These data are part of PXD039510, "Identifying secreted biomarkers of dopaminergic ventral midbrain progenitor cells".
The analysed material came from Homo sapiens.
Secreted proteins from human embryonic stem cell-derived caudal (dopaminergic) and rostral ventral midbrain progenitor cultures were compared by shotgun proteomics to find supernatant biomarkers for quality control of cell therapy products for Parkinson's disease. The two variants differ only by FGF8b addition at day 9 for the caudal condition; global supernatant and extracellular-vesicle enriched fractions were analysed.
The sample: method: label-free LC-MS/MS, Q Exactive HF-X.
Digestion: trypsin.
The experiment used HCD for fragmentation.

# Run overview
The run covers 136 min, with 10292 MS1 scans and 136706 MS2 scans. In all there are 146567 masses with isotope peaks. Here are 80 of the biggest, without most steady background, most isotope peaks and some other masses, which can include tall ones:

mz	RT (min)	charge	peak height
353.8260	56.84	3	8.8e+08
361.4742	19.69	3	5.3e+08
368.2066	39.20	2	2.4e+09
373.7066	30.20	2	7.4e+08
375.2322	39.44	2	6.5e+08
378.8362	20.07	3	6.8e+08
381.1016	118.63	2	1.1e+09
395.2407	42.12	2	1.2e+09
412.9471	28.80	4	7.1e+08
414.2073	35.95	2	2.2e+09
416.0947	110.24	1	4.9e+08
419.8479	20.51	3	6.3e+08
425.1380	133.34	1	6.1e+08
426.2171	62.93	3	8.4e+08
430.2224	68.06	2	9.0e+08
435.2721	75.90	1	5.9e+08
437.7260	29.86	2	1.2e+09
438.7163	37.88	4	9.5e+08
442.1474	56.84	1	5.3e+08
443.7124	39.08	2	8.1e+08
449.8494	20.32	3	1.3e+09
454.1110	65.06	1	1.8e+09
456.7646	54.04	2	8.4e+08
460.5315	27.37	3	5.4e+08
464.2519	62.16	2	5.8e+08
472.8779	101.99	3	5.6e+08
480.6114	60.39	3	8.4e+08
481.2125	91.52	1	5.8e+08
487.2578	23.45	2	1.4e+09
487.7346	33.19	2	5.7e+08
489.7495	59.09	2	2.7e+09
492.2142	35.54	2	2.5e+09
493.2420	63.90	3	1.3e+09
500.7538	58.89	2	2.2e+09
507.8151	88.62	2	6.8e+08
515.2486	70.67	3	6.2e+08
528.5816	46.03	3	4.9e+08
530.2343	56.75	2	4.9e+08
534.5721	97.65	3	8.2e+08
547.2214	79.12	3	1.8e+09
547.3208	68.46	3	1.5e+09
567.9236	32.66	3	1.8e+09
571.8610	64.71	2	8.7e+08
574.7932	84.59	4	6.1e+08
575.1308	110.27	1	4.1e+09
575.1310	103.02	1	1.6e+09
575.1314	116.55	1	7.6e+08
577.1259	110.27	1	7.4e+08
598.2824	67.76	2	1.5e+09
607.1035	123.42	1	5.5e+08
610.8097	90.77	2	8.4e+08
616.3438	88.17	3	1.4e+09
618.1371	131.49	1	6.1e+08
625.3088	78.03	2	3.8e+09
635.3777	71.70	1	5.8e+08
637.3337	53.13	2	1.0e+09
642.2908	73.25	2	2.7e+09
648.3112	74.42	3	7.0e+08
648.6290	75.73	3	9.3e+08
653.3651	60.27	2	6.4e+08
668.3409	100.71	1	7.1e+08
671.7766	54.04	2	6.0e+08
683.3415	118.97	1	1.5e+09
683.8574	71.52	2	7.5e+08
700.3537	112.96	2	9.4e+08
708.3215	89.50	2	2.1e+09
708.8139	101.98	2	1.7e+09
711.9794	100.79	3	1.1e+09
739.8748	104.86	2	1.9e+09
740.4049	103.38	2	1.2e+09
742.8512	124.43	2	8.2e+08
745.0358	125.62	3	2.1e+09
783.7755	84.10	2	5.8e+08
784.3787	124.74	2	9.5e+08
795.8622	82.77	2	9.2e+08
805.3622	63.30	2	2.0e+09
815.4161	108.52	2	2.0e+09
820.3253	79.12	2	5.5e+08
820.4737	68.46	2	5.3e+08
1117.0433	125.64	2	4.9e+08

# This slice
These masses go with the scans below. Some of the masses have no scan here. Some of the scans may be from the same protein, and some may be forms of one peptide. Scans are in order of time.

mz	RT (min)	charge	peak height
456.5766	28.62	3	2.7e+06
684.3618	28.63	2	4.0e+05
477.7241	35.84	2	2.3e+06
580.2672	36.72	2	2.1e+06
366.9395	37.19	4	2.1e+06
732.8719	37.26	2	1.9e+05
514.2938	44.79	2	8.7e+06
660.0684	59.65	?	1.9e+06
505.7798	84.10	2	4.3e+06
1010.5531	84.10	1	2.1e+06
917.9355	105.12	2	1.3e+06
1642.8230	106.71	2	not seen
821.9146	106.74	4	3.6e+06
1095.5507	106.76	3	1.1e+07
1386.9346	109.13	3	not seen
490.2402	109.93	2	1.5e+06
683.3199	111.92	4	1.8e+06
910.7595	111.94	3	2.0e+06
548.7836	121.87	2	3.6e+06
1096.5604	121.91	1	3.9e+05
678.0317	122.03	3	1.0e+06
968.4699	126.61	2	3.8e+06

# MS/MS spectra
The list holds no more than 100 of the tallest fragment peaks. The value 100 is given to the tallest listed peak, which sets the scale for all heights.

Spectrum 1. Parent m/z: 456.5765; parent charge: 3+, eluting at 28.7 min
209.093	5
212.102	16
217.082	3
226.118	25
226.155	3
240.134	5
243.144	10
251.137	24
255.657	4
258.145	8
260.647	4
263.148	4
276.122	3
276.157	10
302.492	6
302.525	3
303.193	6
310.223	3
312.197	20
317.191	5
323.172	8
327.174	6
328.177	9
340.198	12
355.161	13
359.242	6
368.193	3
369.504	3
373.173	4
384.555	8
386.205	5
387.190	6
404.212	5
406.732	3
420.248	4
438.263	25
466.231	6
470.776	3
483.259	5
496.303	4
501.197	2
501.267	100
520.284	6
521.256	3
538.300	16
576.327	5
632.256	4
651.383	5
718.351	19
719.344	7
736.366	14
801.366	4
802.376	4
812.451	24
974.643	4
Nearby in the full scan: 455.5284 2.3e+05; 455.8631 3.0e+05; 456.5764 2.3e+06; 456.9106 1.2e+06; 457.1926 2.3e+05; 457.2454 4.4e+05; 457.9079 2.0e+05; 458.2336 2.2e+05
Peptide: ESPNKPTIPQEK, probability 99%
Assigned peaks:
| m/z | ion |
|---|---|
| 276.157 | y2 |
| 404.212 | y3 |
| 501.267 | y4 |
| 251.137 | y4++ |
| 812.451 | y7 |
| 406.732 | y7++ |
| 470.776 | y8++ |
| 576.327 | y10++ |
| 384.555 | y10+++ |
| 217.082 | b2 |
| 258.145 | y2-H2O |
| 386.205 | y3-H2O |
| 387.190 | y3-NH3 |
| 483.259 | y4-H2O |
| 736.366 | b7-H2O |
| 212.102 | int. PN |
| 226.118 | int. PQ |
| 226.155 | int. KP |
| 243.144 | int. NK |
| 340.198 | int. PNK |
| 355.161 | int. PQE |
| 538.300 | int. PNKPT |
| 651.383 | int. PNKPTI |

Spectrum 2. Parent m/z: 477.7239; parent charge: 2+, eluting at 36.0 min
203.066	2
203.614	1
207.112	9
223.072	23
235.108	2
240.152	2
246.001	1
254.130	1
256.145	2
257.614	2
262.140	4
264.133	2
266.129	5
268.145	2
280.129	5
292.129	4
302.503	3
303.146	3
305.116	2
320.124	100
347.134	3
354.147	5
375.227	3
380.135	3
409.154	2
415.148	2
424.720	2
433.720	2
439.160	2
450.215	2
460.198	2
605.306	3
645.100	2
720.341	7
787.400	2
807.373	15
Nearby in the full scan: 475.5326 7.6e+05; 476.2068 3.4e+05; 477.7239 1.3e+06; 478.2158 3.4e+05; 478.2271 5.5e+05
Peptide: FSDETLDK, probability 99%
Assigned peaks:
| m/z | ion |
|---|---|
| 262.140 | y2 |
| 375.227 | y3 |
| 720.341 | y6 |
| 807.373 | y7 |
| 235.108 | b2 |
| 207.112 | a2 |

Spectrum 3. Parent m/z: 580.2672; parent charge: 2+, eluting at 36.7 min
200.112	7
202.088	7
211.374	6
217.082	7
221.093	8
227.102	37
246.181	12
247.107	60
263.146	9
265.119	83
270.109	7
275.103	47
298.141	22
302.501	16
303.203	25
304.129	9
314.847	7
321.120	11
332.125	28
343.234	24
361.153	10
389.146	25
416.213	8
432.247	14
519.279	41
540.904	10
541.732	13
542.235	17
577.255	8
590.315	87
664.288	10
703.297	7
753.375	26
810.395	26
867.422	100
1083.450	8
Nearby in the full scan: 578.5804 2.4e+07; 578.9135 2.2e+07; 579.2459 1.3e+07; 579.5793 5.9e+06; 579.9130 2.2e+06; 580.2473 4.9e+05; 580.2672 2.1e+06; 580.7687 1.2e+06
Peptide: EYGGYASEGVK, probability 99%
Assigned peaks:
| m/z | ion |
|---|---|
| 246.181 | y2 |
| 303.203 | y3 |
| 432.247 | y4 |
| 519.279 | y5 |
| 590.315 | y6 |
| 753.375 | y7 |
| 810.395 | y8 |
| 867.422 | y9 |
| 275.103 | b2-H2O |
| 332.125 | b3-H2O |
| 389.146 | b4-H2O |
| 265.119 | a2 |
| 217.082 | int. SE |
| 221.093 | int. YG |

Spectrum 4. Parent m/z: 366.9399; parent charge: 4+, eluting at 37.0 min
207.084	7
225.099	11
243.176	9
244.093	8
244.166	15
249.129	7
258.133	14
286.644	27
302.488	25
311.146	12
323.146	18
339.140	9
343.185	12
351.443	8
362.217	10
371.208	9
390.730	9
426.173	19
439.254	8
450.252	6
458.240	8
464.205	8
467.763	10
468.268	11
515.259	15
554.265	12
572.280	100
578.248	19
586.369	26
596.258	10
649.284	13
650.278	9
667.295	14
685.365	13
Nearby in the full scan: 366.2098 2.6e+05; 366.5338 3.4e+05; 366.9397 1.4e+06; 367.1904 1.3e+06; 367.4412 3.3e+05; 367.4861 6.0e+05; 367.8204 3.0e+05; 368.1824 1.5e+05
Peptide: ANHWSAIIGGSHSK, probability 99%
Assigned peaks:
| m/z | ion |
|---|---|
| 371.208 | y3 |
| 458.240 | y4 |
| 515.259 | y5 |
| 258.133 | y5++ |
| 572.280 | y6 |
| 286.644 | y6++ |
| 685.365 | y7 |
| 343.185 | y7++ |
| 323.146 | b3 |
| 596.258 | b5 |
| 667.295 | b6 |
| 249.129 | y5-H2O++ |
| 554.265 | y6-H2O |
| 578.248 | b5-H2O |
| 649.284 | b6-H2O |
| 225.099 | int. SH |
| 339.140 | int. GGSH |

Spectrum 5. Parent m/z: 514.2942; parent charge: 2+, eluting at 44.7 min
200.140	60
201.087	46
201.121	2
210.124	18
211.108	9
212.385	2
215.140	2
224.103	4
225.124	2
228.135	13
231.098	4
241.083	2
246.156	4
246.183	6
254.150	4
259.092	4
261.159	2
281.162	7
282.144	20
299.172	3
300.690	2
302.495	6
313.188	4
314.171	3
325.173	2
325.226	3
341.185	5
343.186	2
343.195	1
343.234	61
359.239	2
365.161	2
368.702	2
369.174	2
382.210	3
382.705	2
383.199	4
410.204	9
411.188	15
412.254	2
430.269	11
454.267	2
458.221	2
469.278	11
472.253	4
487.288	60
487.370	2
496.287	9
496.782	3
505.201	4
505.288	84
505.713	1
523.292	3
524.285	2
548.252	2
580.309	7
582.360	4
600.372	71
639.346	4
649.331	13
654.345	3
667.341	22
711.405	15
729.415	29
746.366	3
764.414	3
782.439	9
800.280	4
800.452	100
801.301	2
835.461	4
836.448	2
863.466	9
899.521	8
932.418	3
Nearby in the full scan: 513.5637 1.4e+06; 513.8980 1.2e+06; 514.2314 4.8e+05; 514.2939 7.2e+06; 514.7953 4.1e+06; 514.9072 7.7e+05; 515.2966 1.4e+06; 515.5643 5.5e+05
Peptide: QVAELGSPVK, probability 99%
Assigned peaks:
| m/z | ion |
|---|---|
| 246.183 | y2 |
| 343.234 | y3 |
| 430.269 | y4 |
| 487.288 | y5 |
| 600.372 | y6 |
| 300.690 | y6++ |
| 729.415 | y7 |
| 800.452 | y8 |
| 899.521 | y9 |
| 228.135 | b2 |
| 299.172 | b3 |
| 325.226 | y3-H2O |
| 412.254 | y4-H2O |
| 469.278 | y5-H2O |
| 582.360 | y6-H2O |
| 711.405 | y7-H2O |
| 782.439 | y8-H2O |
| 210.124 | b2-H2O |
| 211.108 | b2-NH3 |
| 281.162 | b3-H2O |
| 282.144 | b3-NH3 |
| 410.204 | b4-H2O |
| 411.188 | b4-NH3 |
| 523.292 | b5-H2O |
| 580.309 | b6-H2O |
| 667.341 | b7-H2O |
| 863.466 | b9-H2O |
| 200.140 | a2 |
| 505.288 | p-H2O++ |
| 201.087 | int. AE |
| 314.171 | int. AEL |
| 341.185 | int. GSPV |

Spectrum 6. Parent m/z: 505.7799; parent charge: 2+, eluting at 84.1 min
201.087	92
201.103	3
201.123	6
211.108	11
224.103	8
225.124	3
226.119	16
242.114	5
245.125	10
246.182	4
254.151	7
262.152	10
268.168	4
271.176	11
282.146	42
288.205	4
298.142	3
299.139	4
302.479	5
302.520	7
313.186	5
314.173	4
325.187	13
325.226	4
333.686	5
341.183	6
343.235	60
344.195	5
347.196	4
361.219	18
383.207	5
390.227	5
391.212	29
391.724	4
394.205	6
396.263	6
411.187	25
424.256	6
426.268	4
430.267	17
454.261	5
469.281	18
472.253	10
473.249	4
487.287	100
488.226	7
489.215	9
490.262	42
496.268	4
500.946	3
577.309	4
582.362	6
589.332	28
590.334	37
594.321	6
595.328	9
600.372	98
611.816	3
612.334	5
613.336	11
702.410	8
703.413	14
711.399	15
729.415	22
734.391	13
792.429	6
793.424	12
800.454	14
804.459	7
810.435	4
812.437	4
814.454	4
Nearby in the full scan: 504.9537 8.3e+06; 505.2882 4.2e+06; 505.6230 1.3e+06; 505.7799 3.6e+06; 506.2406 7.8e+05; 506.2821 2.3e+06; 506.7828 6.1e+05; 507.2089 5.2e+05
Against scan 5, the neutral mass is about 17.03 Da lighter. Shared peaks include scan 5's y2, y3, y4, y5, y6, y7 and y8. Moved by the same mass: that scan's b2 to 211.108, b3 to 282.146.
Peptide: [Gln->pyro-Glu]-QVAELGSPVK, probability 99%
Assigned peaks:
| m/z | ion |
|---|---|
| 246.182 | y2 |
| 343.235 | y3 |
| 430.267 | y4 |
| 487.287 | y5 |
| 600.372 | y6 |
| 729.415 | y7 |
| 800.454 | y8 |
| 211.108 | b2 |
| 282.146 | b3 |
| 411.187 | b4 |
| 325.226 | y3-H2O |
| 469.281 | y5-H2O |
| 582.362 | y6-H2O |
| 711.399 | y7-H2O |
| 391.724 | y8-H2O++ |
| 254.151 | a3 |
| 201.087 | int. AE |
| 224.103 | int. GSP-H2O |
| 242.114 | int. GSP |
| 314.173 | int. AEL |
| 341.183 | int. GSPV |
Probable co-eluting peptide: VPQVSTPTLVEVSR, charge 3, m/z 504.62; its peaks: y2 262.152, b3 325.187, y3 361.219, b4 424.256, y4 490.262, y5 589.332, b6 612.334, b8 810.435

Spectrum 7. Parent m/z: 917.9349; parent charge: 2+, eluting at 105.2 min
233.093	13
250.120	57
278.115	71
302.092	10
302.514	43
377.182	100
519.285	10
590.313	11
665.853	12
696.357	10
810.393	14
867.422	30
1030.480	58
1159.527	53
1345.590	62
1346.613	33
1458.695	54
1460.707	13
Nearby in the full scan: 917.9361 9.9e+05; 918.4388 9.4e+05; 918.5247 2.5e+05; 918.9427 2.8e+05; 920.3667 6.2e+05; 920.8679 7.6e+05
Against scan 3, this peptide measures about 675.34 Da heavier. The peaks in common include scan 3's y5, y6, y8 and y9.
Peptide: NYVLWEYGGYASEGVK, probability 99%
Assigned peaks:
| m/z | ion |
|---|---|
| 519.285 | y5 |
| 590.313 | y6 |
| 810.393 | y8 |
| 867.422 | y9 |
| 1030.480 | y10 |
| 1159.527 | y11 |
| 1345.590 | y12 |
| 1458.695 | y13 |
| 278.115 | b2 |
| 377.182 | b3 |
| 250.120 | a2 |

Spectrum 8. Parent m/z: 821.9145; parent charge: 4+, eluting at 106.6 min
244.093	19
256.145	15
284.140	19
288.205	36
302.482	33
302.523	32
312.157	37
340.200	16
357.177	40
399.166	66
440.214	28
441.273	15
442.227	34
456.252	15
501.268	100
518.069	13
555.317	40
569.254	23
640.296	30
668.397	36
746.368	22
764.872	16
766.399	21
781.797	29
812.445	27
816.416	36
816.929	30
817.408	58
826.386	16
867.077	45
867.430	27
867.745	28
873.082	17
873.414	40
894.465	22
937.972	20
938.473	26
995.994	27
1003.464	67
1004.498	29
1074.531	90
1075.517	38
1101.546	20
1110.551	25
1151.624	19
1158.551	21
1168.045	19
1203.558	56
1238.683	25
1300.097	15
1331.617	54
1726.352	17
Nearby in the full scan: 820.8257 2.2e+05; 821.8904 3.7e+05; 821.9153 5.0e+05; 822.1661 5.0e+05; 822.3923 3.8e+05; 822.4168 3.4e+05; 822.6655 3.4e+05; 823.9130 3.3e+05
Peptide: VVQDLIPWDAGTDSGVTYESPNKPTIPQEK, probability 90%
Assigned peaks:
| m/z | ion |
|---|---|
| 501.268 | y4 |
| 812.445 | y7 |
| 1151.624 | y10 |
| 1238.683 | y11 |
| 816.416 | y14++ |
| 894.465 | y16++ |
| 937.972 | y17++ |
| 1074.531 | y20++ |
| 873.082 | y24+++ |
| 442.227 | b4 |
| 555.317 | b5 |
| 668.397 | b6 |
| 1101.546 | y21-NH3++ |
| 1158.551 | y22-H2O++ |
| 1300.097 | y24-H2O++ |
| 817.408 | p-H2O++++ |
| 244.093 | int. DAG |
| 340.200 | int. PNK |
| 357.177 | int. QDL |
| 399.166 | int. PWD |
| 873.414 | y24+++ isotope |
| 938.473 | y17++ isotope |

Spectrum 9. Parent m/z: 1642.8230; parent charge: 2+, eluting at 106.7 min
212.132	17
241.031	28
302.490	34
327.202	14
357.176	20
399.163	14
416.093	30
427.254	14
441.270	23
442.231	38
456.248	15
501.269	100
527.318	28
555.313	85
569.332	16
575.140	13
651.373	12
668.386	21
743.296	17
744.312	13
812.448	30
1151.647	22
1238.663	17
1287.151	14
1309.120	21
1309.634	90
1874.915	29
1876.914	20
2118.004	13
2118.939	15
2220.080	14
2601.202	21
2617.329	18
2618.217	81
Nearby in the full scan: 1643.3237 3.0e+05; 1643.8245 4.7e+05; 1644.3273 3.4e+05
Same neutral mass as scan 8, in a different charge state and at about the same time. Shared peaks include that scan's b4, b5, b6, y4, y7, y10 and y11.
Peptide: VVQDLIPWDAGTDSGVTYESPNKPTIPQEK, probability 90%
Assigned peaks:
| m/z | ion |
|---|---|
| 501.269 | y4 |
| 812.448 | y7 |
| 1151.647 | y10 |
| 1238.663 | y11 |
| 1874.915 | y17 |
| 1309.120 | y24++ |
| 327.202 | b3 |
| 442.231 | b4 |
| 555.313 | b5 |
| 668.386 | b6 |
| 651.373 | b6-NH3 |
| 527.318 | a5 |
| 357.176 | int. QDL |
| 399.163 | int. PWD |

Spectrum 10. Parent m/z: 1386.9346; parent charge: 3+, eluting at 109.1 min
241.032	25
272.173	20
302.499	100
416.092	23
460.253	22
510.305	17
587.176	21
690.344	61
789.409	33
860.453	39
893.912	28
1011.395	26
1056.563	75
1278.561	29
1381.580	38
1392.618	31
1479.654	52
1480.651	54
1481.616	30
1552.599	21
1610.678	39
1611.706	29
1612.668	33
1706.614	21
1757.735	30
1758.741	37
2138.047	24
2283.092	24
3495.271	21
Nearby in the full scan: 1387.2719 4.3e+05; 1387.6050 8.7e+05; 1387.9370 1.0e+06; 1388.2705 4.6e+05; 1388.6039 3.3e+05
Peptide: EGDKEEDHAGTFQIIDEEETQFMSNC[Cysteinyl]PVAVTESTPR, probability 40% or other, probability 60%
Assigned peaks:
| m/z | ion |
|---|---|
| 272.173 | y2 |
| 460.253 | y4 |
| 690.344 | y6 |
| 789.409 | y7 |
| 860.453 | y8 |
| 1056.563 | y10 |
| 1278.561 | y11 |
| 1392.618 | y12 |
| 1479.654 | y13 |
| 1610.678 | y14 |
| 1757.735 | y15 |
| 1011.395 | b9 |
| 1480.651 | y13 isotope |
| 1758.741 | y15 isotope |

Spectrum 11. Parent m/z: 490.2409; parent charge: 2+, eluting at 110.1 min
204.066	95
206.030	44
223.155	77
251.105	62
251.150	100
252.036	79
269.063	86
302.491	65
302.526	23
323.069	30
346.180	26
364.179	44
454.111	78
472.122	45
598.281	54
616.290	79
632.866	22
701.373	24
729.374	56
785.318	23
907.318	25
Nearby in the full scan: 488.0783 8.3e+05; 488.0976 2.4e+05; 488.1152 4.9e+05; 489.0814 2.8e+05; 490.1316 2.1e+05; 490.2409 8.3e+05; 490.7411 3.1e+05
Peptide: HLMSFLTM, probability 98%
Assigned peaks:
| m/z | ion |
|---|---|
| 251.105 | y2 |
| 251.150 | b2 |
| 616.290 | b5 |
| 729.374 | b6 |
| 346.180 | y3-H2O |
| 364.179 | b3-H2O |
| 223.155 | a2 |

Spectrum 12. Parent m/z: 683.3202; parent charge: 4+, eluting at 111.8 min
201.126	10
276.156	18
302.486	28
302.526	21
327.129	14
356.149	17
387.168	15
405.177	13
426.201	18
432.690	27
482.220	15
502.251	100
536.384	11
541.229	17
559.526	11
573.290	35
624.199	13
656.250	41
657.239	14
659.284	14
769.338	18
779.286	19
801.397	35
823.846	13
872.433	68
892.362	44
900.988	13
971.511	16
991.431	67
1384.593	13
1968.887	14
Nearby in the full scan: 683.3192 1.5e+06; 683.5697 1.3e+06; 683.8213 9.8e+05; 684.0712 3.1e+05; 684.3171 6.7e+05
Peptide: KGEQC[Cysteinyl]NIVPDNVDDIVADLAPEEK, probability 35% or other, probability 65%
Assigned peaks:
| m/z | ion |
|---|---|
| 276.156 | y2 |
| 502.251 | y4 |
| 573.290 | y5 |
| 801.397 | y7 |
| 872.433 | y8 |
| 971.511 | y9 |
| 779.286 | b6 |
| 892.362 | b7 |
| 991.431 | b8 |
| 659.284 | b11++ |
| 823.846 | b14++ |
| 426.201 | b4-NH3 |
| 327.129 | int. PDN |
| 356.149 | int. PEE |
| 541.229 | int. PDNVD |
| 656.250 | int. PDNVDD |

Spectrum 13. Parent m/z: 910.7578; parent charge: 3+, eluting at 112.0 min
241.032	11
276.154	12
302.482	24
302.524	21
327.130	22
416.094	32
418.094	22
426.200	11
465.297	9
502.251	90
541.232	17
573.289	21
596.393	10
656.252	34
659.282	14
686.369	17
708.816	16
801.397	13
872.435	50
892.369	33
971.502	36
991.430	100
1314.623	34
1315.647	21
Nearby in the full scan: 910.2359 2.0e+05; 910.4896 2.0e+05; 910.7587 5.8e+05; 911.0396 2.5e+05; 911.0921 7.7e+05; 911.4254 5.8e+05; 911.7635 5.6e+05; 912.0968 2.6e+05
Peptide: KGEQC[Cysteinyl]NIVPDNVDDIVADLAPEEK, probability 35% or other, probability 65%
Assigned peaks:
| m/z | ion |
|---|---|
| 276.154 | y2 |
| 502.251 | y4 |
| 573.289 | y5 |
| 686.369 | y6 |
| 801.397 | y7 |
| 872.435 | y8 |
| 971.502 | y9 |
| 1314.623 | y12 |
| 892.369 | b7 |
| 991.430 | b8 |
| 659.282 | b11++ |
| 708.816 | b12++ |
| 426.200 | b4-NH3 |
| 327.130 | int. PDN |
| 656.252 | int. PDNVDD |

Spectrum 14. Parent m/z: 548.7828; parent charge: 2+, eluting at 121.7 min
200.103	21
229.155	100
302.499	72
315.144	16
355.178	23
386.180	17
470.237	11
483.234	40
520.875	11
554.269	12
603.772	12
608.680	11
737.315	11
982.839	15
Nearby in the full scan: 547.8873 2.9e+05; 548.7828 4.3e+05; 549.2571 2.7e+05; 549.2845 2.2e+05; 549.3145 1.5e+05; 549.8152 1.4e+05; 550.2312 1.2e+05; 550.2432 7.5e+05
Peptide: AQWPAWQPL, probability 99%
Assigned peaks:
| m/z | ion |
|---|---|
| 229.155 | y2 |
| 200.103 | b2 |
| 386.180 | b3 |
| 483.234 | b4 |
| 554.269 | b5 |
| 315.144 | int. QW |
| 355.178 | int. WPA |

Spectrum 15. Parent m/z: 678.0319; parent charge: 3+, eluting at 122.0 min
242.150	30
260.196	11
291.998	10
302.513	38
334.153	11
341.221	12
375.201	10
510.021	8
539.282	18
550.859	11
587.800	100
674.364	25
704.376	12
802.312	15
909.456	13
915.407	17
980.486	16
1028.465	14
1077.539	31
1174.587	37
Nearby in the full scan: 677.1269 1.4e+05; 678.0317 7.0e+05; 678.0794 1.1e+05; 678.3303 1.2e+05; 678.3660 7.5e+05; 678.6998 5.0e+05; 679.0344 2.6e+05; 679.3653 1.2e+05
Peptide: IQVFWIAPPAGTGC[Cysteinyl]VILK, probability 35% or other, probability 65%
Assigned peaks:
| m/z | ion |
|---|---|
| 260.196 | y2 |
| 909.456 | y8 |
| 980.486 | y9 |
| 1077.539 | y10 |
| 1174.587 | y11 |
| 587.800 | y11++ |
| 242.150 | b2 |
| 341.221 | b3 |
| 674.364 | b5 |
| 334.153 | int. FW |
| 375.201 | int. QVF |

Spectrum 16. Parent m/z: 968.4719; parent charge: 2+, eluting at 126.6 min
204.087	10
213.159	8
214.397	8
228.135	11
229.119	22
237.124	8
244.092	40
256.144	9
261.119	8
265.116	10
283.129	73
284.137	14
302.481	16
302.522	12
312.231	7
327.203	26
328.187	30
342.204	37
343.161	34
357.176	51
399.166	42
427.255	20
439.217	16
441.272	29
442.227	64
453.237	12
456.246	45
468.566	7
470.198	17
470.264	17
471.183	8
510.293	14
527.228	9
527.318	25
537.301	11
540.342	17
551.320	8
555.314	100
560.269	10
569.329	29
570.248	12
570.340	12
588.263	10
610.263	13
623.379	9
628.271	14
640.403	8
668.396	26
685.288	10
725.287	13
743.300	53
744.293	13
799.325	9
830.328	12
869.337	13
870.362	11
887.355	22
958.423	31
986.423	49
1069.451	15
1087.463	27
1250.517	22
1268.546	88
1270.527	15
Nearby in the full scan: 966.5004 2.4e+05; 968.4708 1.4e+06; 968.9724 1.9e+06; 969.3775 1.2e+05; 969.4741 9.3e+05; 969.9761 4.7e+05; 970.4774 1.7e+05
Relative to scan 8, the neutral mass is about 1348.70 Da lighter. Shared peaks include that scan's b4, b5 and b6.
Peptide: VVQDLIPWDAGTDSGVTY, probability 90%
Assigned peaks:
| m/z | ion |
|---|---|
| 283.129 | y2 |
| 439.217 | y4 |
| 1268.546 | y12 |
| 327.203 | b3 |
| 442.227 | b4 |
| 555.314 | b5 |
| 668.396 | b6 |
| 265.116 | y2-H2O |
| 1250.517 | y12-H2O |
| 537.301 | b5-H2O |
| 527.318 | a5 |
| 640.403 | a6 |
| 244.092 | int. DAG |
| 342.204 | int. DLI |
| 343.161 | int. VQD |
| 357.176 | int. QDL |
| 399.166 | int. PWD |
| 456.246 | int. VQDL |
| 470.264 | int. QDLI |
| 527.228 | int. PWDAG |
| 628.271 | int. PWDAGT |

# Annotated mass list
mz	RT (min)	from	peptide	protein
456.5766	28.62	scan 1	ESPNKPTIPQEK	SPON1
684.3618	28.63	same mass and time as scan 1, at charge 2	ESPNKPTIPQEK	SPON1
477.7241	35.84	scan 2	FSDETLDK	SPON1
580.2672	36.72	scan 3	EYGGYASEGVK	SPON1
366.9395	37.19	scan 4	ANHWSAIIGGSHSK	SPON1
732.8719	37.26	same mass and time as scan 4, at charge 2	ANHWSAIIGGSHSK	SPON1
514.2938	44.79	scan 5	QVAELGSPVK	SPON1
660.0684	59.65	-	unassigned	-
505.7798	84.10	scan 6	[Gln->pyro-Glu]-QVAELGSPVK	SPON1
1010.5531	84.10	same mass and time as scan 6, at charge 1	[Gln->pyro-Glu]-QVAELGSPVK	SPON1
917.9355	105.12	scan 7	NYVLWEYGGYASEGVK	SPON1
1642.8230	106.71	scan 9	VVQDLIPWDAGTDSGVTYESPNKPTIPQEK	SPON1
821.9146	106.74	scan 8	VVQDLIPWDAGTDSGVTYESPNKPTIPQEK	SPON1
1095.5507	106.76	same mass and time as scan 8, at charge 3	VVQDLIPWDAGTDSGVTYESPNKPTIPQEK	SPON1
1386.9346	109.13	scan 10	EGDKEEDHAGTFQIIDEEETQFMSNC[Cysteinyl]PVAVTESTPR (only a guess)	SPON1, if the peptide is right
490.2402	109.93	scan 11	HLMSFLTM	SPON1
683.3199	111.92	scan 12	KGEQC[Cysteinyl]NIVPDNVDDIVADLAPEEK (only a guess)	SPON1, if the peptide is right
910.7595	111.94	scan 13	KGEQC[Cysteinyl]NIVPDNVDDIVADLAPEEK (only a guess)	SPON1, if the peptide is right
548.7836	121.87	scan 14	AQWPAWQPL	SPON1
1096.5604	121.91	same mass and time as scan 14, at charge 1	AQWPAWQPL	SPON1
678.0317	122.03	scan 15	IQVFWIAPPAGTGC[Cysteinyl]VILK (only a guess)	SPON1, if the peptide is right
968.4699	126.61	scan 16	VVQDLIPWDAGTDSGVTY	SPON1

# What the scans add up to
- Scans 1, 2, 3, 4, 5, 6, 7, 8, 9, 11, 14 and 16: 10 peptides of Spondin-1 (SPON1, Q9HCB6). These scans cover residues 29-36, 228-267, 287-295, 312-319 and 346-375 of its 807 residues. Scans 10, 12, 13 and 15 may belong here too.